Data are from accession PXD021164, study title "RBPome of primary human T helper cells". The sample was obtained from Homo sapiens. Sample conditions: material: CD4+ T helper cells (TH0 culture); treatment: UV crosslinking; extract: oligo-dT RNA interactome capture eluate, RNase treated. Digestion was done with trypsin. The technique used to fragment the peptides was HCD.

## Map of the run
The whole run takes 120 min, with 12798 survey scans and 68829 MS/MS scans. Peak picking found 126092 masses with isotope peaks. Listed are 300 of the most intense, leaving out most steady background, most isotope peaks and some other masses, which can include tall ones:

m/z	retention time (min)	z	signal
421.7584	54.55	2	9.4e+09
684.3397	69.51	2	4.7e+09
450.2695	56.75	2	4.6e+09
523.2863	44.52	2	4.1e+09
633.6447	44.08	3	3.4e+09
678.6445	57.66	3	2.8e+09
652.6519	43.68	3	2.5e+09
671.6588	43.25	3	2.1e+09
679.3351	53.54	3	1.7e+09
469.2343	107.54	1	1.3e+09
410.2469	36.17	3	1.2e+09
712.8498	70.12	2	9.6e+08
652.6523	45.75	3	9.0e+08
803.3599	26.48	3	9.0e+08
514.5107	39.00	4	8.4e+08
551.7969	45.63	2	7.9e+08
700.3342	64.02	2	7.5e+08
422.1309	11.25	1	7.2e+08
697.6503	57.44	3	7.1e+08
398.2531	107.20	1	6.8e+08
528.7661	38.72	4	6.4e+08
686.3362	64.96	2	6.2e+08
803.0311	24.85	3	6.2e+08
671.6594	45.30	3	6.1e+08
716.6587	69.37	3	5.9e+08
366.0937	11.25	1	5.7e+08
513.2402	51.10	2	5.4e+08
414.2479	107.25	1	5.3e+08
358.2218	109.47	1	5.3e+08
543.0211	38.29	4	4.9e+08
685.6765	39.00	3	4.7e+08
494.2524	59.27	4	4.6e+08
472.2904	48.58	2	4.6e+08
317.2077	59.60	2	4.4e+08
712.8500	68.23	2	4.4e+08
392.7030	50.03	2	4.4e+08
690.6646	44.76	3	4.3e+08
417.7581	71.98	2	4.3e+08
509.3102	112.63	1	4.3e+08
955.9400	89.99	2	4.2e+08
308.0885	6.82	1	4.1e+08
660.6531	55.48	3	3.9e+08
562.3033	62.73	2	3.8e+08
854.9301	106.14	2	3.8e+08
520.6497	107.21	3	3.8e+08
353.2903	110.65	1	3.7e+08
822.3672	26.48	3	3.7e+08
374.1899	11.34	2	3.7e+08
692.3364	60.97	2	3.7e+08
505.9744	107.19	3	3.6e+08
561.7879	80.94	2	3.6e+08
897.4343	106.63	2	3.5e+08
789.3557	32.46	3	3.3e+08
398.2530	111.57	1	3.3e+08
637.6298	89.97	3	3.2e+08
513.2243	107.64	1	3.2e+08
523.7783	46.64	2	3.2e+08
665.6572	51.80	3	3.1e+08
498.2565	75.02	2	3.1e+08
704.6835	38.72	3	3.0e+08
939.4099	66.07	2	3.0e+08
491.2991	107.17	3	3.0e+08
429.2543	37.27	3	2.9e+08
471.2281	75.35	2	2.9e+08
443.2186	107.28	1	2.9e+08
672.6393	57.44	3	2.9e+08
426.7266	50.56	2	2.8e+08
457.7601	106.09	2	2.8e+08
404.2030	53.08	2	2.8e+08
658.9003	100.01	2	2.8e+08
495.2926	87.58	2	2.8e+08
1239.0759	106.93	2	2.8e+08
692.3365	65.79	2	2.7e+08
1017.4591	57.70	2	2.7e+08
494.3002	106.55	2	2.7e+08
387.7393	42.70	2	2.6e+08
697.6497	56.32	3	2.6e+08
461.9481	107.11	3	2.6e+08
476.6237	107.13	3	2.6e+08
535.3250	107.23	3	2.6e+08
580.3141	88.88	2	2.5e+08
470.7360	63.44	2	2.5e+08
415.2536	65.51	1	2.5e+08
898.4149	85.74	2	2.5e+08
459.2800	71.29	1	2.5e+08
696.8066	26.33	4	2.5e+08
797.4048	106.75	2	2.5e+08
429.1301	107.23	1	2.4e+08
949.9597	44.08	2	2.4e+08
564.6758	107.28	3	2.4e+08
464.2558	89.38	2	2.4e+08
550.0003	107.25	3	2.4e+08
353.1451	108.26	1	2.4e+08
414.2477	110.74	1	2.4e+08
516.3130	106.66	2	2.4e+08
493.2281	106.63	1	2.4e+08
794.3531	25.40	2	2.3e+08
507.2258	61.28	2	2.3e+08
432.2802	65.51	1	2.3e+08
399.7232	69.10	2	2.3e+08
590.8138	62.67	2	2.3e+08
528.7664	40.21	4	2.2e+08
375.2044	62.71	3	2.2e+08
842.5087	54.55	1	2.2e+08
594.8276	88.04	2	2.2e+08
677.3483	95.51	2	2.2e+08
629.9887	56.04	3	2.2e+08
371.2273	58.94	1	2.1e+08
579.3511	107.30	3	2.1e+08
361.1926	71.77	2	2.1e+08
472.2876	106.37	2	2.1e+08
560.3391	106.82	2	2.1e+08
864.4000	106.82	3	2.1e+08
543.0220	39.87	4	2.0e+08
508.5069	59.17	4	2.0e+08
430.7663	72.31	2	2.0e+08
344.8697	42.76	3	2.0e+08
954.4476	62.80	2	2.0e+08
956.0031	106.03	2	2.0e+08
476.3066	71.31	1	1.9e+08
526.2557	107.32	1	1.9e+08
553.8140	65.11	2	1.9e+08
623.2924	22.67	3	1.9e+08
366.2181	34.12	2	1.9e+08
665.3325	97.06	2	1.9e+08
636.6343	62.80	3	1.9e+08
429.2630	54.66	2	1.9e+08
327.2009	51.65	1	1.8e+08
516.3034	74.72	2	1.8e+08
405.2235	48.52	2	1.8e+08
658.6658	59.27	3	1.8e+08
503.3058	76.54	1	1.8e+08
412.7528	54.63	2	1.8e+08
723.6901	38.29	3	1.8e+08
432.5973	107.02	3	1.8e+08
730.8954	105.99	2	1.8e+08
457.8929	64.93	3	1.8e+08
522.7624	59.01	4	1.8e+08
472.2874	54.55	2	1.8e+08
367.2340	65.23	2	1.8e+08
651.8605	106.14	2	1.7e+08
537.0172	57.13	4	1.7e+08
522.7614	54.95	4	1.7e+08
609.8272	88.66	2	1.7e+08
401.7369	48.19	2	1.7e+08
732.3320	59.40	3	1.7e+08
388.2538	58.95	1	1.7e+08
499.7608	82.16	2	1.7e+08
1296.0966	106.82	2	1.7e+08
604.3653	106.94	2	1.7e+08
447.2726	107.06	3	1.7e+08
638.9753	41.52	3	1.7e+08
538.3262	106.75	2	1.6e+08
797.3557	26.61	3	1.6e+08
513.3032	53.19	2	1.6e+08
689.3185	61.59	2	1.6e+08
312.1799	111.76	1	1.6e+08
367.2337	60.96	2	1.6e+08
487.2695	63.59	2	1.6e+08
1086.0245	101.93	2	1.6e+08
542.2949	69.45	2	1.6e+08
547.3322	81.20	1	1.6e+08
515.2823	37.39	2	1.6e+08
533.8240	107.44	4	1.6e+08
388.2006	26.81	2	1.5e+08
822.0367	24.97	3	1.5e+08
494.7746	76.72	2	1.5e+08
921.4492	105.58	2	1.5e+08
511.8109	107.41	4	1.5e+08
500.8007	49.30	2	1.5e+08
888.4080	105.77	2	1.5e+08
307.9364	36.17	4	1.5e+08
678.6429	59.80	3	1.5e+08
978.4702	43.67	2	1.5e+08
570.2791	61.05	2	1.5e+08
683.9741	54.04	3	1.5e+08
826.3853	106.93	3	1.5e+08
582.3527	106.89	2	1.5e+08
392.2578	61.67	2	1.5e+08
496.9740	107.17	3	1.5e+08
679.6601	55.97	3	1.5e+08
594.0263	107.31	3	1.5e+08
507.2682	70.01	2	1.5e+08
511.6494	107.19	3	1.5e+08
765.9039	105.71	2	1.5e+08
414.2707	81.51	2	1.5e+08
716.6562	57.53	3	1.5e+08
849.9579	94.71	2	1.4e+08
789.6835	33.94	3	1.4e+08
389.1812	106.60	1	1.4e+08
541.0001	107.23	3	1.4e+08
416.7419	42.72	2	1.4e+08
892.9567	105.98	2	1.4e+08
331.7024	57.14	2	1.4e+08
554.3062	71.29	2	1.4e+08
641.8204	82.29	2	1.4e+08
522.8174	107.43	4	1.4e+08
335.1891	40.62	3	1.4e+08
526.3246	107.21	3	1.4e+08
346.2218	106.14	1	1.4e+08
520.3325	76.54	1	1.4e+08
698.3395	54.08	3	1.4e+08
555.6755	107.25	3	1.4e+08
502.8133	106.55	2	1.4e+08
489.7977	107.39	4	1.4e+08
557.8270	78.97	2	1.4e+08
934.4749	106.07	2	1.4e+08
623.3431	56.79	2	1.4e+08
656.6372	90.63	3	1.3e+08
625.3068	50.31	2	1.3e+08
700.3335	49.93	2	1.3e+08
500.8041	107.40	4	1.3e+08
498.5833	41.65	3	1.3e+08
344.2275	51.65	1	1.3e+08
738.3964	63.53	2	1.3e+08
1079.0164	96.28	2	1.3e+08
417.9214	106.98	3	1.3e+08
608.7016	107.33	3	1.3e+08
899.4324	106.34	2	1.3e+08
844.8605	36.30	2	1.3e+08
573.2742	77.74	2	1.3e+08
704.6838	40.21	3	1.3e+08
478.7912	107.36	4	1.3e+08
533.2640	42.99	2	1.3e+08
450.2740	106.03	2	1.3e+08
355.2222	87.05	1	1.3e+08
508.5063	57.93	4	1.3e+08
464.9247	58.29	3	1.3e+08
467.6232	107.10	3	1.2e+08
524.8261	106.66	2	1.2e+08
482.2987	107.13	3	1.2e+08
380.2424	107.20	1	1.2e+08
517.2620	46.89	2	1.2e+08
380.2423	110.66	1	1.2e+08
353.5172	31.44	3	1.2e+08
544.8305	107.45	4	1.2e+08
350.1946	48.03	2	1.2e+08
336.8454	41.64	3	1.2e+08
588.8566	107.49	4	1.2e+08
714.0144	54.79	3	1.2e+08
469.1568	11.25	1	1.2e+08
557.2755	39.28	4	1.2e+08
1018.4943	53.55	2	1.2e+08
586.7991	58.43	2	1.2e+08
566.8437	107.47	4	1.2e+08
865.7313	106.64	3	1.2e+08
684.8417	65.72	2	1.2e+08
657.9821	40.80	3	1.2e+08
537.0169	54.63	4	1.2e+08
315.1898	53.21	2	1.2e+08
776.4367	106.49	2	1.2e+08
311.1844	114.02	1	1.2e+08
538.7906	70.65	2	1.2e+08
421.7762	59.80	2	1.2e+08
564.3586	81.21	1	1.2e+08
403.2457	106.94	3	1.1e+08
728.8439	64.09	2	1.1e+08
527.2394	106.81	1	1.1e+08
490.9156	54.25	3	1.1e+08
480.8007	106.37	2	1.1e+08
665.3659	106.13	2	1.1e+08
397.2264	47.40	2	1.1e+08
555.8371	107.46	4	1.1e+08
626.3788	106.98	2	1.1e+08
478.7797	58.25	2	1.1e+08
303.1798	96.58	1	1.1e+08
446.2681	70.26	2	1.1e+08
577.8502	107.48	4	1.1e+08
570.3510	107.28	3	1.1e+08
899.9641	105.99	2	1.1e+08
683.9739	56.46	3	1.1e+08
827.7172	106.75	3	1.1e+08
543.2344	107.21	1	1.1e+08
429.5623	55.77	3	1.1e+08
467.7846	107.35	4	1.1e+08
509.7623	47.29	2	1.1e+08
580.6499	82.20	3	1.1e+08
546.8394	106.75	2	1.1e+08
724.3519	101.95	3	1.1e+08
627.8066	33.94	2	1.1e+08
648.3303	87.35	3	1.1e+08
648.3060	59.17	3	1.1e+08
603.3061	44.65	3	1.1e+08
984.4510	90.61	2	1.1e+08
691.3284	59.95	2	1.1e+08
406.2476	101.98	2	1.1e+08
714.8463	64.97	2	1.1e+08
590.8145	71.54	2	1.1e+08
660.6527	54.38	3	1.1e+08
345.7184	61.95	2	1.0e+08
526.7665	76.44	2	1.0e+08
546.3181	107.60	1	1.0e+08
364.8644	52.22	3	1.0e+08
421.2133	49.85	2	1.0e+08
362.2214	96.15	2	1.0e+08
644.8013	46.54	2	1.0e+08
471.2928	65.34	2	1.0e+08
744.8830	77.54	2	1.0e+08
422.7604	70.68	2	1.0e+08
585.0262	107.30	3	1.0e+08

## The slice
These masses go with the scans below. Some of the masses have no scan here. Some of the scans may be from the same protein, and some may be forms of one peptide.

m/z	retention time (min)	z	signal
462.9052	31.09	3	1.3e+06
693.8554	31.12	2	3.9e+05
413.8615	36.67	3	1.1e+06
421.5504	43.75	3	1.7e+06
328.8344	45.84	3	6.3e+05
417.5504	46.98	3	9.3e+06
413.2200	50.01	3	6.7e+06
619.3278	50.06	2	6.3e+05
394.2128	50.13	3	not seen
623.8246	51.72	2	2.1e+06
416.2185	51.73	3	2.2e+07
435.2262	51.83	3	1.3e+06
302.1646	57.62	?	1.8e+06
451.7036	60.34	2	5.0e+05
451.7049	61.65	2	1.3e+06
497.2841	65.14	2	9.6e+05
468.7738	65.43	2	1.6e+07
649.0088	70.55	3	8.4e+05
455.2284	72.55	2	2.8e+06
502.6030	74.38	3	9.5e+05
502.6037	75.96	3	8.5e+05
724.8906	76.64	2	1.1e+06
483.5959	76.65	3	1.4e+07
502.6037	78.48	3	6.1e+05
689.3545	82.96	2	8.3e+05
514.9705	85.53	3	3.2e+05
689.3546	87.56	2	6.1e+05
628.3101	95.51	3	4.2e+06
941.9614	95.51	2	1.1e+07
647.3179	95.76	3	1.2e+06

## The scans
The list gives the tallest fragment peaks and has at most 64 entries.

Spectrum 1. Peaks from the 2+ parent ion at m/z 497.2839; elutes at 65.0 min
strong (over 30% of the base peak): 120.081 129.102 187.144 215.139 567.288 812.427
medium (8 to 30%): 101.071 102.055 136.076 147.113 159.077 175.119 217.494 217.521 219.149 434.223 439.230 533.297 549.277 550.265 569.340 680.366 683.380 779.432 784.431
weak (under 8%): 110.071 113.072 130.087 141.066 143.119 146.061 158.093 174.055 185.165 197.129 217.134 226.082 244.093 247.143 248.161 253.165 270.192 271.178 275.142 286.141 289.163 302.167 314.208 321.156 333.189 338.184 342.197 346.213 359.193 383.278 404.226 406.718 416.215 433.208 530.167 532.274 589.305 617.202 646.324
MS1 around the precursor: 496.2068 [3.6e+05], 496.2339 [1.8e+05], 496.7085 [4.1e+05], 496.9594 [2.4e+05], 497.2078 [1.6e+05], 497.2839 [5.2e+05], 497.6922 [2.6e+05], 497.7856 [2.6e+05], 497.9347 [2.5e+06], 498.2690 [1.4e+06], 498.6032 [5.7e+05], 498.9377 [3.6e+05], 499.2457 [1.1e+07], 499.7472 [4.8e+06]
Peaks accounted for:
| m/z | ion |
|---|---|
| 147.113 | y1+ +K |
| 248.161 | y2+ +T |
| 434.223 | y3+ +E(+57.02) |
| 533.297 | y4+ +V |
| 680.366 | y5+ +F |
| 779.432 | y6+ +V |
| 215.139 | b2+ +TI |
| 314.208 | b3+ +V |
| 129.102 | y1-H2O+ |
| 130.087 | y1-NH3+ |
| 416.215 | y3-H2O+ |
| 197.129 | b2-H2O+ |
| 187.144 | a2+ |
| 346.213 | internal VFV |
| 433.208 | internal FVE(+57.02) |
| 532.274 | internal VFVE(+57.02) |
| 120.081 | imm(F) |
Best match: TIVFVE(+57.02)TK (45%); alternatively TLVFVE(+57.02)TK (45%)
Leucine and isoleucine cannot be told apart here.

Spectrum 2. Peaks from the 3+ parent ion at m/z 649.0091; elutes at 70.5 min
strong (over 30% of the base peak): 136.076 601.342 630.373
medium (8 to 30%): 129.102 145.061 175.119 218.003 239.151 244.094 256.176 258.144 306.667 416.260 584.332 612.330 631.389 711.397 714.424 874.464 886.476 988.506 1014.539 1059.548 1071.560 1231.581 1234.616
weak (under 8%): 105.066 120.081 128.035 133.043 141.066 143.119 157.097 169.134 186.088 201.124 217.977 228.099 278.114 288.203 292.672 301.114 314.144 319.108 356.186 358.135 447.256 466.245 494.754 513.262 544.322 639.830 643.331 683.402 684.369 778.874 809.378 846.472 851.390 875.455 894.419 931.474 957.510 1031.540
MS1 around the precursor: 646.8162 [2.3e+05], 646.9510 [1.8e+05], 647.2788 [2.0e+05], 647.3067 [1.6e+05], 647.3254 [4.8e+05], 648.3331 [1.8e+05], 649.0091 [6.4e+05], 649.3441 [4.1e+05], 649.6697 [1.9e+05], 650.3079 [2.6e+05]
Peaks accounted for:
| m/z | ion |
|---|---|
| 175.119 | y1+ +R |
| 288.203 | y2+ +I |
| 416.260 | y3+ +Q |
| 544.322 | y4+ +Q |
| 601.342 | y5+ +G |
| 714.424 | y6+ +I |
| 886.476 | y7+ +D(+57.02) |
| 957.510 | y8+ +A |
| 1014.539 | y9+ +G |
| 1071.560 | y10+ +G |
| 1234.616 | y11+ +Y |
| 256.176 | b2+ +VR |
| 513.262 | b4+ +PC(+57.02) |
| 612.330 | b5+ +V |
| 306.667 | b5++ |
| 711.397 | b6+ +V |
| 874.464 | b7+ +Y |
| 931.474 | b8+ +G |
| 466.245 | b8++ |
| 988.506 | b9+ +G |
| 494.754 | b9++ |
| 1059.548 | b10+ +A |
| 1231.581 | b11+ +D(+57.02) |
| 239.151 | b2-NH3+ |
| 584.332 | a5+ |
| 683.402 | a6+ |
| 1031.540 | a10+ |
| 643.331 | precursor-NH3+++ |
| 186.088 | internal GQ |
| 244.094 | internal AD(+57.02) |
| 278.114 | internal YGG |
| 301.114 | internal GAD(+57.02) |
| 314.144 | internal GQQ |
| 358.135 | internal GGAD(+57.02) |
| 133.043 | imm(C(cam)) |
| 136.076 | imm(Y) |
Best match: VRPC(+57.02)VVYGGAD(+57.02)IGQQIR (90%)

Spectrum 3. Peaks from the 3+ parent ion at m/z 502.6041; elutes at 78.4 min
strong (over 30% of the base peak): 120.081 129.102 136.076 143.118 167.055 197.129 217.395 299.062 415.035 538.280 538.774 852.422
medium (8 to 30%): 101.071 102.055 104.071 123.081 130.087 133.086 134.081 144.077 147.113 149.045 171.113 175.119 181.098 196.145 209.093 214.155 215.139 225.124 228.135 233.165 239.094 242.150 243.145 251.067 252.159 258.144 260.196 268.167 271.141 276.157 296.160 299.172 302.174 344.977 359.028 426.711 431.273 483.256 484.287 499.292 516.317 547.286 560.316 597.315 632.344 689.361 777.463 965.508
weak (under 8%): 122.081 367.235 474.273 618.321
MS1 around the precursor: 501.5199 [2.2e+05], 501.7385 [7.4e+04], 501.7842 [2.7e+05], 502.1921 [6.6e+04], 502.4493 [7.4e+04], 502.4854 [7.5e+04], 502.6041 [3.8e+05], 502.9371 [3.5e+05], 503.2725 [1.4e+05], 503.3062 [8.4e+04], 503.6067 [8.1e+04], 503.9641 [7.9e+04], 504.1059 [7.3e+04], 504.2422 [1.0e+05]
Peaks accounted for:
| m/z | ion |
|---|---|
| 147.113 | y1+ +K |
| 560.316 | y4+ +E(+57.02)AR |
| 689.361 | y5+ +E |
| 852.422 | y6+ +Y |
| 426.711 | y6++ |
| 965.508 | y7+ +I |
| 483.256 | y7++ |
| 547.286 | y8++ +Q |
| 632.344 | y10++ +AV |
| 129.102 | y1-H2O+ |
| 130.087 | y1-NH3+ |
| 538.280 | y8-H2O++ |
| 538.774 | y8-NH3++ |
| 225.124 | b2-H2O+ |
| 296.160 | b3-H2O+ |
| 102.055 | a1+ |
| 215.139 | a2+ |
| 299.172 | internal AVQ |
| 101.071 | imm(Q) |
| 136.076 | imm(Y) |
Best match: ELAVQIYEE(+57.02)ARK (35%)

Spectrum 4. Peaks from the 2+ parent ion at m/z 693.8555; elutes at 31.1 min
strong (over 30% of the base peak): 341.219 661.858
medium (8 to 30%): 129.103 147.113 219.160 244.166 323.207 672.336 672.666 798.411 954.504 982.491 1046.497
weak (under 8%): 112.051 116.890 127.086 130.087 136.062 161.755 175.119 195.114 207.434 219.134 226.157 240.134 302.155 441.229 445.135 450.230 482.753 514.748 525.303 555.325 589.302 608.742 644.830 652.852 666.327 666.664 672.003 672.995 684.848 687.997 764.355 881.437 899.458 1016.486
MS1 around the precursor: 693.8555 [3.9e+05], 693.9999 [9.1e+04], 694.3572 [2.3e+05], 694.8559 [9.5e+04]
Peaks accounted for:
| m/z | ion |
|---|---|
| 147.113 | y1+ +K |
| 244.166 | y2+ +P |
| 341.219 | y3+ +P |
| 589.302 | y5+ +TM(+15.99) |
| 555.325 | b4+ |
| 798.411 | b6+ +QD |
| 899.458 | b7+ +T |
| 450.230 | b7++ |
| 1046.497 | b8+ +M(+15.99) |
| 129.103 | y1-H2O+ |
| 130.087 | y1-NH3+ |
| 226.157 | y2-H2O+ |
| 323.207 | y3-H2O+ |
| 525.303 | y5-CH4SO+ |
| 441.229 | b7-H2O++ |
| 982.491 | b8-CH4SO+ |
| 514.748 | b8-H2O++ |
| 661.858 | precursor-CH4SO++ |
| 684.848 | precursor-H2O++ |
| 195.114 | internal PP |
Best match: (+57.02)-RIVEQDTM(+15.99)PPK (45%); alternatively RIVE(+57.02)QDTM(+15.99)PPK (25%)
The fragments leave the site open.

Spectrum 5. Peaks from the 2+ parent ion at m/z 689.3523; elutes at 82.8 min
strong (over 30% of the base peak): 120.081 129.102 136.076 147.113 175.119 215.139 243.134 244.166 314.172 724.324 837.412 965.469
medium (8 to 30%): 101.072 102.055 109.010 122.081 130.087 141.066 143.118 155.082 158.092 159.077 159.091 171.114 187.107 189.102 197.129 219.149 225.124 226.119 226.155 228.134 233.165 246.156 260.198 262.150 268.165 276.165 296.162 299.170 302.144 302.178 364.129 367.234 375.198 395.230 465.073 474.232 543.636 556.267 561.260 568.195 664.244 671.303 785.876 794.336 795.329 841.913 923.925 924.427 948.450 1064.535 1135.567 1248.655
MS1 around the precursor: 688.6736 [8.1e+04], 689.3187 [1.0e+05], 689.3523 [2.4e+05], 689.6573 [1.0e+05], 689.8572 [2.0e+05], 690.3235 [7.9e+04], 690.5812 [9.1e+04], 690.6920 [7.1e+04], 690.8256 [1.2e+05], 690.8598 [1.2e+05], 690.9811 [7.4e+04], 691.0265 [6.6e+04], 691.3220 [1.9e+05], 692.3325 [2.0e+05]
Peaks accounted for:
| m/z | ion |
|---|---|
| 175.119 | y1+ +R |
| 246.156 | y2+ +A |
| 375.198 | y3+ +E |
| 561.260 | y4+ +E(+57.02) |
| 724.324 | y5+ +Y |
| 837.412 | y6+ +I |
| 965.469 | y7+ +Q |
| 1064.535 | y8+ +V |
| 1135.567 | y9+ +A |
| 1248.655 | y10+ +L |
| 243.134 | b2+ +EL |
| 314.172 | b3+ +A |
| 158.092 | y1-NH3+ |
| 948.450 | y7-NH3+ |
| 474.232 | y7-H2O++ |
| 225.124 | b2-H2O+ |
| 296.162 | b3-H2O+ |
| 395.230 | b4-H2O+ |
| 102.055 | a1+ |
| 215.139 | a2+ |
| 143.118 | internal AV-CO |
| 171.114 | internal AV |
| 228.134 | internal VQ |
| 299.170 | internal AVQ |
| 101.072 | imm(Q) |
| 136.076 | imm(Y) |
Best match: ELAVQIYE(+57.02)EAR (70%)

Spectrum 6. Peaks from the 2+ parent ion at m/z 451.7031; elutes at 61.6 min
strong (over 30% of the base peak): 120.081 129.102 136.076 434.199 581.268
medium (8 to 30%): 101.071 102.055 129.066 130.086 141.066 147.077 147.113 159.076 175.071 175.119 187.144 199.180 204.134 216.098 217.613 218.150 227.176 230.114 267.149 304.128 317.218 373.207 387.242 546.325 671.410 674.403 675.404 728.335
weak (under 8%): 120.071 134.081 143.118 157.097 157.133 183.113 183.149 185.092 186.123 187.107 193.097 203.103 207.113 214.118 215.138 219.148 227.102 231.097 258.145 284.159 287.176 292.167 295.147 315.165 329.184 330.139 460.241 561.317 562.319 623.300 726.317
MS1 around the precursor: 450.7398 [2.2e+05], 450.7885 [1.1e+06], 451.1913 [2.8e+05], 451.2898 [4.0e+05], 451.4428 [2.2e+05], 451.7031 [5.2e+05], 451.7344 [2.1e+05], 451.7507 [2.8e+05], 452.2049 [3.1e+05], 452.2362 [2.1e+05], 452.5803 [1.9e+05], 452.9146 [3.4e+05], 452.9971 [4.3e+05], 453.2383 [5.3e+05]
Peaks accounted for:
| m/z | ion |
|---|---|
| 175.119 | y1+ +R |
| 434.199 | y3+ +SD(+57.02) |
| 581.268 | y4+ +F |
| 728.335 | y5+ +F |
| 175.071 | b2+ +SS |
| 330.139 | y2-NH3+ |
| 304.128 | b3-H2O+ |
| 147.077 | a2+ |
| 120.081 | imm(F) |
Best match: SSFFSD(+57.02)R (60%)

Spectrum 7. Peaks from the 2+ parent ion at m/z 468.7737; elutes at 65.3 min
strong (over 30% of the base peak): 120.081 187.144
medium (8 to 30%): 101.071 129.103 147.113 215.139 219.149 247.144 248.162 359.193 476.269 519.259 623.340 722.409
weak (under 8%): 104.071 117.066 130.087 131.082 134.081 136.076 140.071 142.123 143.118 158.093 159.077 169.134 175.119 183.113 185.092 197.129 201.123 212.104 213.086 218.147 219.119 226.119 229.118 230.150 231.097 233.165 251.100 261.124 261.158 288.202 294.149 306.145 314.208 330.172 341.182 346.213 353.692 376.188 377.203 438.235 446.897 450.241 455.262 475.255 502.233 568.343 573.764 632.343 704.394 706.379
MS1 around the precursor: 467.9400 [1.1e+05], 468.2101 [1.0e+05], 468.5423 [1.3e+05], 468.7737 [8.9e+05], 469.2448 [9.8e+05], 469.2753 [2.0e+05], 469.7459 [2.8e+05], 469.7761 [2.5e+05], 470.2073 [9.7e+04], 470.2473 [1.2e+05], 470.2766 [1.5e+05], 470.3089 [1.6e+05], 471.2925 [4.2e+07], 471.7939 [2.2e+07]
Peaks accounted for:
| m/z | ion |
|---|---|
| 147.113 | y1+ +K |
| 248.162 | y2+ +T |
| 377.203 | y3+ +E |
| 476.269 | y4+ +V |
| 623.340 | y5+ +F |
| 722.409 | y6+ +V |
| 215.139 | b2+ +TI |
| 314.208 | b3+ +V |
| 129.103 | y1-H2O+ |
| 130.087 | y1-NH3+ |
| 230.150 | y2-H2O+ |
| 359.193 | y3-H2O+ |
| 704.394 | y6-H2O+ |
| 197.129 | b2-H2O+ |
| 187.144 | a2+ |
| 201.123 | internal VE-CO |
| 213.086 | internal ET-H2O |
| 219.149 | internal VF-CO |
| 229.118 | internal VE |
| 231.097 | internal ET |
| 247.144 | internal VF |
| 346.213 | internal VFV |
| 376.188 | internal FVE |
| 475.255 | internal VFVE |
| 120.081 | imm(F) |
Best match: TIVFVETK (50%); alternatively TLVFVETK (50%)
Leucine and isoleucine cannot be told apart here.

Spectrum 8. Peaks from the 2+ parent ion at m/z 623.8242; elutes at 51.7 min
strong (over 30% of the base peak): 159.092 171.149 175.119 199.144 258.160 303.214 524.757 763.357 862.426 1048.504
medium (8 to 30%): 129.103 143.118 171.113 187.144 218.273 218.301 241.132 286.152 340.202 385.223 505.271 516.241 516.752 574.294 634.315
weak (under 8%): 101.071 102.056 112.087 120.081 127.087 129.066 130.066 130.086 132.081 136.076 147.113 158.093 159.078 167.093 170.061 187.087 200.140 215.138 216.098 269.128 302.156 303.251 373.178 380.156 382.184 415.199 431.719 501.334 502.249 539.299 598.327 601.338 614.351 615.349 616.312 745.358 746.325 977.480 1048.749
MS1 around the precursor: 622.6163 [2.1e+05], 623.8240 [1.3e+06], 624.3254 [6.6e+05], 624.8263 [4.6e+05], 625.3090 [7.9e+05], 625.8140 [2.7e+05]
Peaks accounted for:
| m/z | ion |
|---|---|
| 175.119 | y1+ +R |
| 303.214 | y2+ +K |
| 505.271 | y4+ +SD |
| 634.315 | y5+ +E |
| 763.357 | y6+ +E |
| 382.184 | y6++ |
| 862.426 | y7+ +V |
| 431.719 | y7++ |
| 1048.504 | y8+ +W |
| 524.757 | y8++ |
| 574.294 | y9++ +V |
| 199.144 | b2+ +VV |
| 385.223 | b3+ +W |
| 158.093 | y1-NH3+ |
| 746.325 | y6-NH3+ |
| 373.178 | y6-H2O++ |
| 516.241 | y8-NH3++ |
| 171.149 | a2+ |
| 258.160 | internal VW-CO |
| 286.152 | internal VW |
| 415.199 | internal WVE |
| 102.056 | imm(E) |
| 112.087 | imm(R-NH3) |
| 159.092 | imm(W) |
Best match: VVWVEESDKR (99%)

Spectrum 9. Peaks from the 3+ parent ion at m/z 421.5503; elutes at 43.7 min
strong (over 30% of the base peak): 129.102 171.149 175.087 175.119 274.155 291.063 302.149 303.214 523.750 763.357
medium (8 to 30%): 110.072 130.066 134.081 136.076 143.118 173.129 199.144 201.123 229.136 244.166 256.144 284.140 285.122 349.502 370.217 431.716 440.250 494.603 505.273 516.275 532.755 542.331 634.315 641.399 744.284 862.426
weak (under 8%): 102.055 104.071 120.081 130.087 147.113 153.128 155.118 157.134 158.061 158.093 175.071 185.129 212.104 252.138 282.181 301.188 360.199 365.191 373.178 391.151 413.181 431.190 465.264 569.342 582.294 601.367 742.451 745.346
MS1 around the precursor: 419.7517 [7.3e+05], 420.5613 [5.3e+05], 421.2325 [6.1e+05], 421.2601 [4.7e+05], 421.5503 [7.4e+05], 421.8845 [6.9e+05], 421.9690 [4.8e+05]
Compared with scan 8, this peptide measures about 16.00 Da heavier. Recurring here: scan 8's b2+, y1+, y2+, y4+, y5+, y6+, y7+ and y7++. Shifted by that mass, divided by the ion's charge: that scan's y8++ to 532.755.
Peaks accounted for:
| m/z | ion |
|---|---|
| 175.119 | y1+ +R |
| 303.214 | y2+ +K |
| 505.273 | y4+ +SD |
| 634.315 | y5+ +E |
| 763.357 | y6+ +E |
| 862.426 | y7+ +V |
| 431.716 | y7++ |
| 532.755 | y8++ +W(+15.99) |
| 199.144 | b2+ +VV |
| 158.093 | y1-NH3+ |
| 745.346 | y6-H2O+ |
| 373.178 | y6-H2O++ |
| 523.750 | y8-H2O++ |
| 171.149 | a2+ |
| 274.155 | internal VW(+15.99)-CO |
| 302.149 | internal VW(+15.99) |
| 413.181 | internal W(+15.99)VE-H2O |
| 431.190 | internal W(+15.99)VE |
| 102.055 | imm(E) |
Best match: VVW(+15.99)VEESDKR (90%)

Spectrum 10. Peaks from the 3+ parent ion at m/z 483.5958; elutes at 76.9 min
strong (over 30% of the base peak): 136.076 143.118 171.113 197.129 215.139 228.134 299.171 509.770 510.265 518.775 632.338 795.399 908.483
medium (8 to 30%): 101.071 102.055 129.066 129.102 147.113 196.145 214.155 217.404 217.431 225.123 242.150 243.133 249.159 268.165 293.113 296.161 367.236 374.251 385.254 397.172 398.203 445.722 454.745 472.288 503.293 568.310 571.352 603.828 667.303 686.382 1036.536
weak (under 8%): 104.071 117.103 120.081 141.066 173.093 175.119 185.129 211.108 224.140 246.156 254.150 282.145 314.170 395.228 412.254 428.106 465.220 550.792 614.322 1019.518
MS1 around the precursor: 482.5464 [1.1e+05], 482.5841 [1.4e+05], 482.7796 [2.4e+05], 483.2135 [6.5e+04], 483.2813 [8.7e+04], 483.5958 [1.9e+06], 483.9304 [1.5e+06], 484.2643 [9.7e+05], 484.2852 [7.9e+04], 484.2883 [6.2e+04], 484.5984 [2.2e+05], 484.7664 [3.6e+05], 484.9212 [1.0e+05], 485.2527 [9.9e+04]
Peaks accounted for:
| m/z | ion |
|---|---|
| 147.113 | y1+ +K |
| 374.251 | y3+ +AR |
| 503.293 | y4+ +E |
| 632.338 | y5+ +E |
| 795.399 | y6+ +Y |
| 398.203 | y6++ |
| 908.483 | y7+ +I |
| 454.745 | y7++ |
| 1036.536 | y8+ +Q |
| 518.775 | y8++ |
| 568.310 | y9++ +V |
| 603.828 | y10++ +A |
| 243.133 | b2+ +EL |
| 314.170 | b3+ +A |
| 129.102 | y1-H2O+ |
| 614.322 | y5-H2O+ |
| 1019.518 | y8-NH3+ |
| 509.770 | y8-H2O++ |
| 510.265 | y8-NH3++ |
| 225.123 | b2-H2O+ |
| 296.161 | b3-H2O+ |
| 395.228 | b4-H2O+ |
| 102.055 | a1+ |
| 215.139 | a2+ |
| 143.118 | internal AV-CO |
| 171.113 | internal AV |
| 185.129 | internal LA |
| 214.155 | internal QI-CO |
| 228.134 | internal VQ |
| 242.150 | internal QI |
| 293.113 | internal YE |
| 299.171 | internal AVQ |
| 412.254 | internal LAVQ |
| 101.071 | imm(Q) |
| 136.076 | imm(Y) |
Best match: ELAVQIYEEARK (99%)

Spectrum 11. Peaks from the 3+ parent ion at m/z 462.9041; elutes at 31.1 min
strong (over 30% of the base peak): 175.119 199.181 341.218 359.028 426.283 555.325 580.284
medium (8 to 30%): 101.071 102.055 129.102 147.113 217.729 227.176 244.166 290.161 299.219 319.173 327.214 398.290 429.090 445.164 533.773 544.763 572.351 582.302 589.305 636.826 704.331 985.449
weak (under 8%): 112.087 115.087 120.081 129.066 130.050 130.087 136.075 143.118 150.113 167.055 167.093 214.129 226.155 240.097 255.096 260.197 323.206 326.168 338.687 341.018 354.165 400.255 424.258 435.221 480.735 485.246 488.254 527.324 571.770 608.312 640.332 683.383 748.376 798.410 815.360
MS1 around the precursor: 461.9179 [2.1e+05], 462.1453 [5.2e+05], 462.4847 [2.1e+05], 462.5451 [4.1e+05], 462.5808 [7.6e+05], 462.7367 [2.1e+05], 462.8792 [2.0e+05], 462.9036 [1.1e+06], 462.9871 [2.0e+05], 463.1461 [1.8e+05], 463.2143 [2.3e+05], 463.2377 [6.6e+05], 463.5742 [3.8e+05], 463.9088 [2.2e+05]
Peaks accounted for:
| m/z | ion |
|---|---|
| 147.113 | y1+ +K |
| 244.166 | y2+ +P |
| 341.218 | y3+ +P |
| 488.254 | y4+ +M(+15.99) |
| 589.305 | y5+ +T |
| 704.331 | y6+ +D |
| 214.129 | b1+ +(+57.02)-R |
| 327.214 | b2+ +I |
| 426.283 | b3+ +V |
| 555.325 | b4+ +E |
| 683.383 | b5+ +Q |
| 798.410 | b6+ +D |
| 129.102 | y1-H2O+ |
| 130.087 | y1-NH3+ |
| 226.155 | y2-H2O+ |
| 323.206 | y3-H2O+ |
| 424.258 | y4-CH4SO+ |
| 640.332 | y6-CH4SO+ |
| 815.360 | y7-NH3+ |
| 299.219 | a2+ |
| 398.290 | a3+ |
| 101.071 | imm(Q) |
| 102.055 | imm(E) |
| 112.087 | imm(R-NH3) |
Best match: (+57.02)-RIVEQDTM(+15.99)PPK (85%)

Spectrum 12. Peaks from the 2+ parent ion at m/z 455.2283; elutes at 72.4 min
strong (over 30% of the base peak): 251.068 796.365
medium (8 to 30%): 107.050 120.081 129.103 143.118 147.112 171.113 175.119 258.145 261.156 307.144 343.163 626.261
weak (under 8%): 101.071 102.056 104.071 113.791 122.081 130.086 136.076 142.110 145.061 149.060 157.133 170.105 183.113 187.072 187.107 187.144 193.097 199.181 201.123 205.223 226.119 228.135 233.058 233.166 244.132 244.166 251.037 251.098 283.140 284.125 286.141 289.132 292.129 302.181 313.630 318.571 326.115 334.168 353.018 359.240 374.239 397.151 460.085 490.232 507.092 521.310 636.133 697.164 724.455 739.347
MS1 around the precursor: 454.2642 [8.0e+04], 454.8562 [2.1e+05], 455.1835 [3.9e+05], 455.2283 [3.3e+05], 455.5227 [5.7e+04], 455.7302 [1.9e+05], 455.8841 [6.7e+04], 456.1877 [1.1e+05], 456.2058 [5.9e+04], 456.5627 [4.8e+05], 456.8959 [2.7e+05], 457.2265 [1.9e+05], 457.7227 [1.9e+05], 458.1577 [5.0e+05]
Peaks accounted for:
| m/z | ion |
|---|---|
| 147.112 | y1+ +K |
| 307.144 | y2+ +C(+57.02) |
| 626.261 | y4+ +D(+57.02)F |
| 313.630 | y4++ |
| 739.347 | y5+ +L |
| 796.365 | y6+ +G |
| 171.113 | b2+ +IG |
| 129.103 | y1-H2O+ |
| 130.086 | y1-NH3+ |
| 289.132 | y2-H2O+ |
| 143.118 | a2+ |
| 343.163 | internal GLD(+57.02) |
| 490.232 | internal GLD(+57.02)F |
| 120.081 | imm(F) |
Best match: IGLD(+57.02)FC(+57.02)K (75%)

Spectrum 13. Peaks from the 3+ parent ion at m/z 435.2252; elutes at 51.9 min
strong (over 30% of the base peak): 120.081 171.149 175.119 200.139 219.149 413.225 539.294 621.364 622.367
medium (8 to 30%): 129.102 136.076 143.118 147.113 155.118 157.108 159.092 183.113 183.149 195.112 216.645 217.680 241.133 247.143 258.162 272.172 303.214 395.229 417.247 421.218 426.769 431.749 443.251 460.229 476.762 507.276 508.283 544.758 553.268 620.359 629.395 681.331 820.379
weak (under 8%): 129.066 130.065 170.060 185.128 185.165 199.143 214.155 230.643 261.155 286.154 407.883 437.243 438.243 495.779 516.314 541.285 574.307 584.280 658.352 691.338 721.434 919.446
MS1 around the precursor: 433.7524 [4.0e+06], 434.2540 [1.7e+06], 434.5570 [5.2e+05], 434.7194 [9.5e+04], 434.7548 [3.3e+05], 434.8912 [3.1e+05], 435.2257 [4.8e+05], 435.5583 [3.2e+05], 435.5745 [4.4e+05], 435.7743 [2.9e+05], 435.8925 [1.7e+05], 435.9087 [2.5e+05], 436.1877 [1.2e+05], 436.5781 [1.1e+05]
Peaks accounted for:
| m/z | ion |
|---|---|
| 175.119 | y1+ +R |
| 303.214 | y2+ +K |
| 691.338 | y5+ +E(+57.02)SD |
| 820.379 | y6+ +E |
| 919.446 | y7+ +V |
| 460.229 | y7++ |
| 553.268 | y8++ +W |
| 199.143 | b2+ +VV |
| 157.108 | y1-H2O+ |
| 544.758 | y8-NH3++ |
| 171.149 | a2+ |
| 159.092 | imm(W) |
Best match: VVWVEE(+57.02)SDKR (40%); alternatively VVWVEESD(+57.02)KR (30%)
The fragments leave the site open.

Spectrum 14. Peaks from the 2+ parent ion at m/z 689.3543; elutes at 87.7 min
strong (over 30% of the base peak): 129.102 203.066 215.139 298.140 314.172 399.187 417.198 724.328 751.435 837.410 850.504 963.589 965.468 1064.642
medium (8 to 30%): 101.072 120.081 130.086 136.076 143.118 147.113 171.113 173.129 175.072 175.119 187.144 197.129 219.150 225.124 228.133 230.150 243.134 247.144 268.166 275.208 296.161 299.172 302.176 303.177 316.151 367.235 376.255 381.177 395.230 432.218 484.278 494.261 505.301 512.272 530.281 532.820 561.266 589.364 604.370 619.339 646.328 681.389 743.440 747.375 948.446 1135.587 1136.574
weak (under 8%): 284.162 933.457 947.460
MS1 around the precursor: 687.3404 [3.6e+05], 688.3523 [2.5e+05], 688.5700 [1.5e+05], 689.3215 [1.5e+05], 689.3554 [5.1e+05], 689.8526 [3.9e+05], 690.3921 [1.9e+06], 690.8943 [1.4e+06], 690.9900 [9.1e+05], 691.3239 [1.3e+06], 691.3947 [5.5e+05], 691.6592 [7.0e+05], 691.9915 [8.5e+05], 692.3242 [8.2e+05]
Peaks accounted for:
| m/z | ion |
|---|---|
| 175.119 | y1+ +R |
| 432.218 | y3+ +E(+57.02)A |
| 561.266 | y4+ +E |
| 724.328 | y5+ +Y |
| 837.410 | y6+ +I |
| 965.468 | y7+ +Q |
| 1135.587 | y9+ +AV |
| 243.134 | b2+ +EL |
| 314.172 | b3+ +A |
| 947.460 | y7-H2O+ |
| 948.446 | y7-NH3+ |
| 225.124 | b2-H2O+ |
| 296.161 | b3-H2O+ |
| 395.230 | b4-H2O+ |
| 215.139 | a2+ |
| 299.172 | internal AVQ |
| 101.072 | imm(Q) |
| 136.076 | imm(Y) |
Best match: ELAVQIYEE(+57.02)AR (50%)

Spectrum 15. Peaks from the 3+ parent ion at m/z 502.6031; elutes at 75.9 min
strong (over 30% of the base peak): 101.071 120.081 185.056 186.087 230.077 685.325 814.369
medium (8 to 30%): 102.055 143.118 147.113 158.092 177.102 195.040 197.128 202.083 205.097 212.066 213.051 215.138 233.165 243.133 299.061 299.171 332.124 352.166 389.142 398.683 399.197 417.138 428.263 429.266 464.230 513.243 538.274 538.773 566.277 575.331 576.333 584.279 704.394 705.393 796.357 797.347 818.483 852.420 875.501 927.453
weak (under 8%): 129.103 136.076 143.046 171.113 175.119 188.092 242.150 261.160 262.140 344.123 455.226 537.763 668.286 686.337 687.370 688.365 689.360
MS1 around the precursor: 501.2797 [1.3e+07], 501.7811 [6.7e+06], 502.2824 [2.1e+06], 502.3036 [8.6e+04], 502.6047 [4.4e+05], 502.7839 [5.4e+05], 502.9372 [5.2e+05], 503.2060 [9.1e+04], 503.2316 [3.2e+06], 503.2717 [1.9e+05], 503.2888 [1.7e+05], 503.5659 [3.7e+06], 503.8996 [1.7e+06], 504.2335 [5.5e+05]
Peaks accounted for:
| m/z | ion |
|---|---|
| 147.113 | y1+ +K |
| 689.360 | y5+ |
| 852.420 | y6+ +Y |
| 243.133 | b2+ +EL |
| 129.103 | y1-H2O+ |
| 538.274 | y8-H2O++ |
| 538.773 | y8-NH3++ |
| 102.055 | a1+ |
| 215.138 | a2+ |
| 101.071 | imm(Q) |
| 136.076 | imm(Y) |
Best match: ELAVQIYEE(+57.02)ARK (20%); alternatively ELAVQIYE(+57.02)EARK (20%)
The fragments leave the site open.

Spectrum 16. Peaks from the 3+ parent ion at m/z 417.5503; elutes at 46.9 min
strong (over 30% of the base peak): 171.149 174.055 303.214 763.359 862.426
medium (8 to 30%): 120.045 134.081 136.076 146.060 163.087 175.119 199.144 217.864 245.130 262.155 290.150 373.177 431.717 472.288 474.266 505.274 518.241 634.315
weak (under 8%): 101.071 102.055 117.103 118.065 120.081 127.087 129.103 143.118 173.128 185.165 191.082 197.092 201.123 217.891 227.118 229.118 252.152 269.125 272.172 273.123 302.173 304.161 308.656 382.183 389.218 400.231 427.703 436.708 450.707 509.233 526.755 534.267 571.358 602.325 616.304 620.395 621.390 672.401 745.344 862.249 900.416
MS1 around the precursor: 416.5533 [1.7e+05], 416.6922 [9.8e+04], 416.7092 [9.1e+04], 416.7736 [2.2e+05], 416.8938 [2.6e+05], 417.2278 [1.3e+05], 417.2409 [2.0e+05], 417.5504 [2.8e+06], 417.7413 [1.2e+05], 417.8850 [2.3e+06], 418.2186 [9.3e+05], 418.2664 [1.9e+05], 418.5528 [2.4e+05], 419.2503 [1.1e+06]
Relative to scan 8, the neutral mass is about 4.00 Da heavier. Recurring here: scan 8's y1+, y2+, y4+, y5+, y6+, y6++, y7+ and y7++. Moved by the same mass, divided by the ion's charge: that scan's b3+ to 389.218, y8++ to 526.755.
Peaks accounted for:
| m/z | ion |
|---|---|
| 175.119 | y1+ +R |
| 303.214 | y2+ +K |
| 505.274 | y4+ +SD |
| 634.315 | y5+ +E |
| 763.359 | y6+ +E |
| 382.183 | y6++ |
| 862.426 | y7+ +V |
| 431.717 | y7++ |
| 526.755 | y8++ +W(+3.99) |
| 199.144 | b2+ +VV |
| 389.218 | b3+ +W(+3.99) |
| 400.231 | y3-H2O+ |
| 616.304 | y5-H2O+ |
| 308.656 | y5-H2O++ |
| 745.344 | y6-H2O+ |
| 373.177 | y6-H2O++ |
| 518.241 | y8-NH3++ |
| 171.149 | a2+ |
| 201.123 | internal VE-CO |
| 229.118 | internal VE |
| 262.155 | internal VW(+3.99)-CO |
| 290.150 | internal VW(+3.99) |
| 102.055 | imm(E) |
Best match: VVW(+3.99)VEESDKR (90%)

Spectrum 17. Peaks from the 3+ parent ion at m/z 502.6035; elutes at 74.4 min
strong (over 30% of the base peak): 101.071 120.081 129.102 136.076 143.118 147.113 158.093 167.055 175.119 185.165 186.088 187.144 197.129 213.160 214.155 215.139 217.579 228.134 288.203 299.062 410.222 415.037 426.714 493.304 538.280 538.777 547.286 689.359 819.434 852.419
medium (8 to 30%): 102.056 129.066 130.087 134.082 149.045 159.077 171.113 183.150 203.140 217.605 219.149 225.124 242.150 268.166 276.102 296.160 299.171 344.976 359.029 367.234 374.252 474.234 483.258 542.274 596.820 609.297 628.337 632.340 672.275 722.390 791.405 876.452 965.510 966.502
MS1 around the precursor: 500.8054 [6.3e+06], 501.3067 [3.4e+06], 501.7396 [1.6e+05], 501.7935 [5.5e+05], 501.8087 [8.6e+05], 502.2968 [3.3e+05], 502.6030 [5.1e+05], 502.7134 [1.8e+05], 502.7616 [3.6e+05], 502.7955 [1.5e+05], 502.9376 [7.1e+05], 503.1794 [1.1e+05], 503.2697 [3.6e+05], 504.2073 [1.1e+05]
Peaks accounted for:
| m/z | ion |
|---|---|
| 147.113 | y1+ +K |
| 374.252 | y3+ +AR |
| 689.359 | y5+ +E(+57.02)E |
| 852.419 | y6+ +Y |
| 426.714 | y6++ |
| 965.510 | y7+ +I |
| 483.258 | y7++ |
| 547.286 | y8++ +Q |
| 596.820 | y9++ +V |
| 632.340 | y10++ +A |
| 129.102 | y1-H2O+ |
| 130.087 | y1-NH3+ |
| 538.280 | y8-H2O++ |
| 538.777 | y8-NH3++ |
| 225.124 | b2-H2O+ |
| 296.160 | b3-H2O+ |
| 102.056 | a1+ |
| 215.139 | a2+ |
| 299.171 | internal AVQ |
| 101.071 | imm(Q) |
| 136.076 | imm(Y) |
Best match: ELAVQIYE(+57.02)EARK (35%); alternatively ELAVQIYEE(+57.02)ARK (35%)
The fragments leave the site open.

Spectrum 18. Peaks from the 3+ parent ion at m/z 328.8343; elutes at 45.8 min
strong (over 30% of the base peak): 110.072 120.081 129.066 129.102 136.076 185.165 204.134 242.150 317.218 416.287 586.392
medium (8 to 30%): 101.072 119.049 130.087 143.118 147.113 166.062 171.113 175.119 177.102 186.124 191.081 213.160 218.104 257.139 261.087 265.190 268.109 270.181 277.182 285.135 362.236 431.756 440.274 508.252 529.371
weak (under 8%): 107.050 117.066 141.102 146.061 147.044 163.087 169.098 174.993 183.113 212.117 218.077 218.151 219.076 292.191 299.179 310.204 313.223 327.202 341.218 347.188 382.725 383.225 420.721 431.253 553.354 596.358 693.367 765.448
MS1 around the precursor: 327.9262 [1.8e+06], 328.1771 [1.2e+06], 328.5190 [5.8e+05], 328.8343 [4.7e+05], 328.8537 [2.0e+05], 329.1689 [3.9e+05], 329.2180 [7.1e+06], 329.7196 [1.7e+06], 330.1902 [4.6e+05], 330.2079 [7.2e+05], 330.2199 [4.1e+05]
Peaks accounted for:
| m/z | ion |
|---|---|
| 175.119 | y1+ +R |
| 508.252 | y3+ +FE(+57.02) |
| 693.367 | y5+ +GK |
| 347.188 | y5++ |
| 420.721 | y6++ +F |
| 117.066 | a2+ |
| 120.081 | imm(F) |
Best match: SGFGKFE(+57.02)R (40%)

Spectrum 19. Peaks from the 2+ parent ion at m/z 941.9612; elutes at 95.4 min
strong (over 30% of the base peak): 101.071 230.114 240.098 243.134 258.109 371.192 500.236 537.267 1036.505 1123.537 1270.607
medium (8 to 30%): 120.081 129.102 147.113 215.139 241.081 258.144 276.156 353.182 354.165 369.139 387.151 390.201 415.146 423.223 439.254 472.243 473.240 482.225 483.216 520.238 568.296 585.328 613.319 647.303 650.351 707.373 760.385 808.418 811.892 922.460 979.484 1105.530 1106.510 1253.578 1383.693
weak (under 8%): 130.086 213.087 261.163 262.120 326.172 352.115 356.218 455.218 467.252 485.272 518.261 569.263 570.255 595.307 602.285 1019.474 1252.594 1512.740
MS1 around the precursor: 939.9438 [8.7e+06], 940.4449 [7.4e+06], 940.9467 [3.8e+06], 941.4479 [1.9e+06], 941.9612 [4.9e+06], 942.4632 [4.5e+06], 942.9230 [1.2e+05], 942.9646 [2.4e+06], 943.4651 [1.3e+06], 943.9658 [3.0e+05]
Peaks accounted for:
| m/z | ion |
|---|---|
| 147.113 | y1+ +K |
| 276.156 | y2+ +E |
| 423.223 | y3+ +F |
| 537.267 | y4+ +N |
| 650.351 | y5+ +I |
| 707.373 | y6+ +G |
| 808.418 | y7+ +T |
| 922.460 | y8+ +N |
| 979.484 | y9+ +G |
| 1036.505 | y10+ +G |
| 1123.537 | y11+ +S |
| 1270.607 | y12+ +F |
| 1383.693 | y13+ +L |
| 1512.740 | y14+ +E |
| 243.134 | b2+ +LE |
| 371.192 | b3+ +Q |
| 500.236 | b4+ +E |
| 613.319 | b5+ +L |
| 760.385 | b6+ +F |
| 129.102 | y1-H2O+ |
| 130.086 | y1-NH3+ |
| 258.144 | y2-H2O+ |
| 520.238 | y4-NH3+ |
| 1019.474 | y10-NH3+ |
| 1105.530 | y11-H2O+ |
| 1106.510 | y11-NH3+ |
| 1252.594 | y12-H2O+ |
| 1253.578 | y12-NH3+ |
| 811.892 | y15-H2O++ |
| 353.182 | b3-H2O+ |
| 354.165 | b3-NH3+ |
| 482.225 | b4-H2O+ |
| 595.307 | b5-H2O+ |
| 215.139 | a2+ |
| 472.243 | a4+ |
| 585.328 | a5+ |
| 230.114 | internal EQ-CO |
| 240.098 | internal EQ-H2O |
| 258.109 | internal EQ |
| 262.120 | internal NF |
| 369.139 | internal EQE-H2O |
| 387.151 | internal EQE |
| 390.201 | internal ELF |
| 518.261 | internal QELF |
| 101.071 | imm(Q) |
| 120.081 | imm(F) |
Best match: LEQELFSGGNTGINFEK (99%)

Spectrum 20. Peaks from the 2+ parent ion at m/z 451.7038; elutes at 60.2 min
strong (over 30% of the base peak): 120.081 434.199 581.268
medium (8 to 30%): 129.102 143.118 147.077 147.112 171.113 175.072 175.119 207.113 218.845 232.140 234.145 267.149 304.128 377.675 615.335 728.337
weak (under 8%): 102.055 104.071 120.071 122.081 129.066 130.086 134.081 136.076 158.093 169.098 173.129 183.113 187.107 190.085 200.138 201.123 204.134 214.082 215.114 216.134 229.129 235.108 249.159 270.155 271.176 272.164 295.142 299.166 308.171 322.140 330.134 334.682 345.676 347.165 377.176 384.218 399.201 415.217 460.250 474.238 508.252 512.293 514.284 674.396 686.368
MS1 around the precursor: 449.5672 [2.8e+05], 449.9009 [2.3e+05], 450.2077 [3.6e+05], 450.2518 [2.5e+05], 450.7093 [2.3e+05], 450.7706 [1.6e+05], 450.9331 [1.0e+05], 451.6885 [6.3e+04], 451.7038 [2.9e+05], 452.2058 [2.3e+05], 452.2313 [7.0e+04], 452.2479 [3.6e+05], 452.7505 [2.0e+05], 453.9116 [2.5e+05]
Peaks accounted for:
| m/z | ion |
|---|---|
| 175.119 | y1+ +R |
| 347.165 | y2+ +D(+57.02) |
| 434.199 | y3+ +S |
| 581.268 | y4+ +F |
| 728.337 | y5+ +F |
| 175.072 | b2+ +SS |
| 322.140 | b3+ +F |
| 158.093 | y1-NH3+ |
| 304.128 | b3-H2O+ |
| 147.077 | a2+ |
| 207.113 | internal SF-CO |
| 235.108 | internal SF |
| 267.149 | internal FF-CO |
| 295.142 | internal FF |
| 120.081 | imm(F) |
Best match: SSFFSD(+57.02)R (70%)

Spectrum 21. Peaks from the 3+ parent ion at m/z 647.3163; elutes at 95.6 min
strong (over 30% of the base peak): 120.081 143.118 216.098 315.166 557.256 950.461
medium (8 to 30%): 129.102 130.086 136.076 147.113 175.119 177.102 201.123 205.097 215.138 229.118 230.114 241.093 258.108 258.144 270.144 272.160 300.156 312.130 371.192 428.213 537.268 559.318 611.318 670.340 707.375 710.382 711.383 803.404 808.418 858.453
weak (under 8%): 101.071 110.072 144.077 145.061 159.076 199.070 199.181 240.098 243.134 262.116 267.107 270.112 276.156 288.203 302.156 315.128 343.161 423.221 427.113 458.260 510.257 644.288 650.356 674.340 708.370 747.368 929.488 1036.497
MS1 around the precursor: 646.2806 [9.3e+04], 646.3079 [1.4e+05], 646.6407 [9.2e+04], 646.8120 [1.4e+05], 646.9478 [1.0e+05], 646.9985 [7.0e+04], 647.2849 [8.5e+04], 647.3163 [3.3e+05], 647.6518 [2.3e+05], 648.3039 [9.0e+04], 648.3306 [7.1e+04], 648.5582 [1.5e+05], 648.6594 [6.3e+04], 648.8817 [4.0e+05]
Peaks accounted for:
| m/z | ion |
|---|---|
| 147.113 | y1+ +K |
| 276.156 | y2+ +E |
| 423.221 | y3+ +F |
| 537.268 | y4+ +N |
| 650.356 | y5+ +I |
| 707.375 | y6+ +G |
| 808.418 | y7+ +T |
| 1036.497 | y10+ +GGN |
| 300.156 | b2+ +(+57.02)-LE |
| 428.213 | b3+ +Q |
| 557.256 | b4+ +E |
| 670.340 | b5+ +L |
| 129.102 | y1-H2O+ |
| 130.086 | y1-NH3+ |
| 258.144 | y2-H2O+ |
| 143.118 | a1+ |
| 272.160 | a2+ |
| 371.192 | internal QEL |
| 101.071 | imm(Q) |
| 120.081 | imm(F) |
Best match: (+57.02)-LEQELFSGGNTGINFEK (45%); alternatively LE(+57.02)QELFSGGNTGINFEK (15%); alternatively LEQE(+57.02)LFSGGNTGINFEK (10%)
The fragments leave the site open.

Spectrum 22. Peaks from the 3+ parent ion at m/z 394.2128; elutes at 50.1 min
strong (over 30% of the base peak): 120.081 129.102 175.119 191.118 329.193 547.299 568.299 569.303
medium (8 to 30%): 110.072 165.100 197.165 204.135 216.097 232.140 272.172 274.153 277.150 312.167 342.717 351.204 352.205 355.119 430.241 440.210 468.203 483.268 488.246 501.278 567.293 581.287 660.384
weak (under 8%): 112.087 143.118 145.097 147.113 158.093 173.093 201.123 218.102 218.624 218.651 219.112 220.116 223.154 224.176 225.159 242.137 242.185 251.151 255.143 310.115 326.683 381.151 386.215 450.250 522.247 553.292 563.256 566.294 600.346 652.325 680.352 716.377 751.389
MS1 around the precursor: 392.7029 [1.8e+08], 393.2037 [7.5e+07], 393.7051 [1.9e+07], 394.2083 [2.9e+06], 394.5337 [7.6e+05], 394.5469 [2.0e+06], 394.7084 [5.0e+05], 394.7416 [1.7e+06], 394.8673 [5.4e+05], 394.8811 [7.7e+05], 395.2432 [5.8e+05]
Peaks accounted for:
| m/z | ion |
|---|---|
| 175.119 | y1+ +R |
| 232.140 | y2+ +G |
| 329.193 | y3+ +P |
| 165.100 | y3++ |
| 430.241 | y4+ +T |
| 501.278 | y5+ +A |
| 600.346 | y6+ +V |
| 355.119 | b3+ +GC(+57.02)H |
| 468.203 | b4+ +L |
| 581.287 | b5+ +L |
| 680.352 | b6+ +V |
| 751.389 | b7+ +A |
| 158.093 | y1-NH3+ |
| 312.167 | y3-NH3+ |
| 483.268 | y5-H2O+ |
| 242.137 | y5-H2O++ |
| 440.210 | a4+ |
| 553.292 | a5+ |
| 110.072 | imm(H) |
| 112.087 | imm(R-NH3) |
Best match: GC(+57.02)HLLVATPGR (99%)

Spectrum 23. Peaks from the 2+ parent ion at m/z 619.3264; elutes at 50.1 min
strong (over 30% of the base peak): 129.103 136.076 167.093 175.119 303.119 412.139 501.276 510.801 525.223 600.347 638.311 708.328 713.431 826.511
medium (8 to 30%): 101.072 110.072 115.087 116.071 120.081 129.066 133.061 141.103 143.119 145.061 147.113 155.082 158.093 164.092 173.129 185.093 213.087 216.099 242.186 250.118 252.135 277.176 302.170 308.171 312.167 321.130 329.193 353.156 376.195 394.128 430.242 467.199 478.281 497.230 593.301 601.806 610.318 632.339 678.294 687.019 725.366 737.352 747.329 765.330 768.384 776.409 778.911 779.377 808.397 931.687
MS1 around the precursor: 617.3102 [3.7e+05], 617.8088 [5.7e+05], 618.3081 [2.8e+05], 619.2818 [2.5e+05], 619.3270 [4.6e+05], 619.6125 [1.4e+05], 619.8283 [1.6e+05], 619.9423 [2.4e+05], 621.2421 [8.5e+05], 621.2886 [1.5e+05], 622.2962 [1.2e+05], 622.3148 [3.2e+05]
Relative to scan 22, the neutral mass is about 57.02 Da heavier. Recurring here: scan 22's y1+, y3+, y4+, y5+ and y6+. Moved by the same mass: scan 22's b3+ to 412.139, b4+ to 525.223, b5+ to 638.311.
Peaks accounted for:
| m/z | ion |
|---|---|
| 175.119 | y1+ +R |
| 329.193 | y3+ +PG |
| 430.242 | y4+ +T |
| 501.276 | y5+ +A |
| 600.347 | y6+ +V |
| 713.431 | y7+ +L |
| 826.511 | y8+ +L |
| 510.801 | y9++ +H(+57.02) |
| 412.139 | b3+ +GC(+57.02)H(+57.02) |
| 525.223 | b4+ +L |
| 638.311 | b5+ +L |
| 158.093 | y1-NH3+ |
| 312.167 | y3-NH3+ |
| 394.128 | b3-H2O+ |
| 497.230 | a4+ |
| 610.318 | precursor-H2O++ |
| 155.082 | internal PG |
| 308.171 | internal H(+57.02)L |
| 110.072 | imm(H) |
Best match: GC(+57.02)H(+57.02)LLVATPGR (85%)

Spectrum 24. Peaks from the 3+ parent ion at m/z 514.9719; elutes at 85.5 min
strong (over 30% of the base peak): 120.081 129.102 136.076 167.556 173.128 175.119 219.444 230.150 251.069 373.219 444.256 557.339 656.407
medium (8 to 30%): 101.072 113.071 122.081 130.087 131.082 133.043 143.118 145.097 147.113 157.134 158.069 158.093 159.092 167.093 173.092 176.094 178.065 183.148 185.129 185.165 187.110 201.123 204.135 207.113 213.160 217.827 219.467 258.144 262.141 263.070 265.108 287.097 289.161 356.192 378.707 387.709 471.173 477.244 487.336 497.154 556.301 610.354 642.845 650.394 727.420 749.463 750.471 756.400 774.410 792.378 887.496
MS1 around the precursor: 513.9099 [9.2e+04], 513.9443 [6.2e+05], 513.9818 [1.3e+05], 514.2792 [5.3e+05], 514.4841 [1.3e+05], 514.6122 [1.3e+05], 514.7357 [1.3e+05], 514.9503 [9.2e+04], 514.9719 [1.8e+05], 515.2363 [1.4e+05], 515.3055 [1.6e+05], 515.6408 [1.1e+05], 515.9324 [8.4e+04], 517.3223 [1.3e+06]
Peaks accounted for: none made
Best match: no peptide assigned

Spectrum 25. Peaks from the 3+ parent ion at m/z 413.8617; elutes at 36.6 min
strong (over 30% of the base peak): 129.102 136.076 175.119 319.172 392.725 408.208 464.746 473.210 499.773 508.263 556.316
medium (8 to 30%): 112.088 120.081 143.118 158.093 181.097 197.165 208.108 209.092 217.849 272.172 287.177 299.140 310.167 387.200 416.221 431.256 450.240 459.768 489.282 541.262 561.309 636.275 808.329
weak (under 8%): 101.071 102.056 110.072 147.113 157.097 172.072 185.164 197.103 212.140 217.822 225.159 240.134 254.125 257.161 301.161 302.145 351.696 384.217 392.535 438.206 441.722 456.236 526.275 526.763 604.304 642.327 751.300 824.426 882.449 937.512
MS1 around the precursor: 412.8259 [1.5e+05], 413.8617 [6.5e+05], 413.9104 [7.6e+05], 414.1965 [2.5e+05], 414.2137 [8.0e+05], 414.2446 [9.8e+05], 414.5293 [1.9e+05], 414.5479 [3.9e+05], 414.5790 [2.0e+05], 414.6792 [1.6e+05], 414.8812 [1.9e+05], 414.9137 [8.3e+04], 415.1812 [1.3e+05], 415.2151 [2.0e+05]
Peaks accounted for:
| m/z | ion |
|---|---|
| 175.119 | y1+ +R |
| 319.172 | y3+ +GS |
| 489.282 | y5+ +GI |
| 604.304 | y6+ +D |
| 301.161 | b3+ +GRS |
| 473.210 | b4+ +D(+57.02) |
| 636.275 | b5+ +Y |
| 751.300 | b6+ +D |
| 808.329 | b7+ +G |
| 158.093 | y1-NH3+ |
| 302.145 | y3-NH3+ |
| 197.103 | b2-NH3+ |
| 112.088 | imm(R-NH3) |
| 136.076 | imm(Y) |
Best match: GRSD(+57.02)YDGIGSR (60%); alternatively (+57.02)-GRSDYDGIGSR (5%)
The fragments leave the site open.

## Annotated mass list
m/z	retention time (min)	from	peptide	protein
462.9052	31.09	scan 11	(+57.02)-RIVEQDTM(+15.99)PPK	DDX3X (or a close relative)
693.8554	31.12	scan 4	(+57.02)-RIVEQDTM(+15.99)PPK (only a guess)	DDX3X (or a close relative), if the peptide is right
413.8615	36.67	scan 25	GRSD(+57.02)YDGIGSR (uncertain)	DDX3X, if the peptide is right
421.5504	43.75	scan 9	VVW(+15.99)VEESDKR	DDX3X
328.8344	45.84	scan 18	SGFGKFE(+57.02)R (only a guess)	DDX3X, if the peptide is right
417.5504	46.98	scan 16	VVW(+3.99)VEESDKR	DDX3X
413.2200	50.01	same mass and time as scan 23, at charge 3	GC(+57.02)H(+57.02)LLVATPGR	DDX3X (or a close relative)
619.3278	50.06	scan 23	GC(+57.02)H(+57.02)LLVATPGR	DDX3X (or a close relative)
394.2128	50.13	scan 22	GC(+57.02)HLLVATPGR	DDX3X (or a close relative)
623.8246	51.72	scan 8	VVWVEESDKR	DDX3X
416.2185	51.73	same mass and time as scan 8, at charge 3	VVWVEESDKR	DDX3X
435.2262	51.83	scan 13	VVWVEE(+57.02)SDKR (only a guess)	DDX3X, if the peptide is right
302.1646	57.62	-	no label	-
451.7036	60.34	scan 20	SSFFSD(+57.02)R (uncertain)	DDX3X, if the peptide is right
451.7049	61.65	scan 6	SSFFSD(+57.02)R (uncertain)	DDX3X, if the peptide is right
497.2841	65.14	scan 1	TIVFVE(+57.02)TK (I or L uncertain)	DDX3X (or a close relative)
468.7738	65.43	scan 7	TIVFVETK (I or L uncertain)	DDX3X (or a close relative)
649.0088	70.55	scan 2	VRPC(+57.02)VVYGGAD(+57.02)IGQQIR	DDX3X (or a close relative)
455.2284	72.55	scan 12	IGLD(+57.02)FC(+57.02)K (uncertain)	DDX3X (or a close relative), if the peptide is right
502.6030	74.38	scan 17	ELAVQIYE(+57.02)EARK (only a guess)	DDX3X (or a close relative), if the peptide is right
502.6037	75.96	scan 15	ELAVQIYEE(+57.02)ARK (only a guess)	DDX3X (or a close relative), if the peptide is right
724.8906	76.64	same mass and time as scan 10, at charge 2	ELAVQIYEEARK	DDX3X (or a close relative)
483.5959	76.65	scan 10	ELAVQIYEEARK	DDX3X (or a close relative)
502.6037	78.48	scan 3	ELAVQIYEE(+57.02)ARK (only a guess)	DDX3X (or a close relative), if the peptide is right
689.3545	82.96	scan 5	ELAVQIYE(+57.02)EAR (uncertain)	DDX3X (or a close relative), if the peptide is right
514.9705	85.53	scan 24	no label	-
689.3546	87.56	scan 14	ELAVQIYEE(+57.02)AR (only a guess)	DDX3X (or a close relative), if the peptide is right
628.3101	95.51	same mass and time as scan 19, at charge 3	LEQELFSGGNTGINFEK	DDX3X (or a close relative)
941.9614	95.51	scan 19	LEQELFSGGNTGINFEK	DDX3X (or a close relative)
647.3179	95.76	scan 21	(+57.02)-LEQELFSGGNTGINFEK (only a guess)	DDX3X (or a close relative), if the peptide is right

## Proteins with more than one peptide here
- Scans 1, 2, 7, 8, 9, 10, 11, 16, 19, 22 and 23: 7 peptides of ATP-dependent RNA helicase DDX3X (DDX3X, O00571). These scans cover residues 146-162, 277-288, 295-311, 316-326, 363-373, 419-428 and 444-451 of its 662 residues. 6 of the peptides could also come from a close relative. Scans 3, 4, 5, 6, 12, 13, 14, 15, 17, 18, 20, 21 and 25 may belong here too.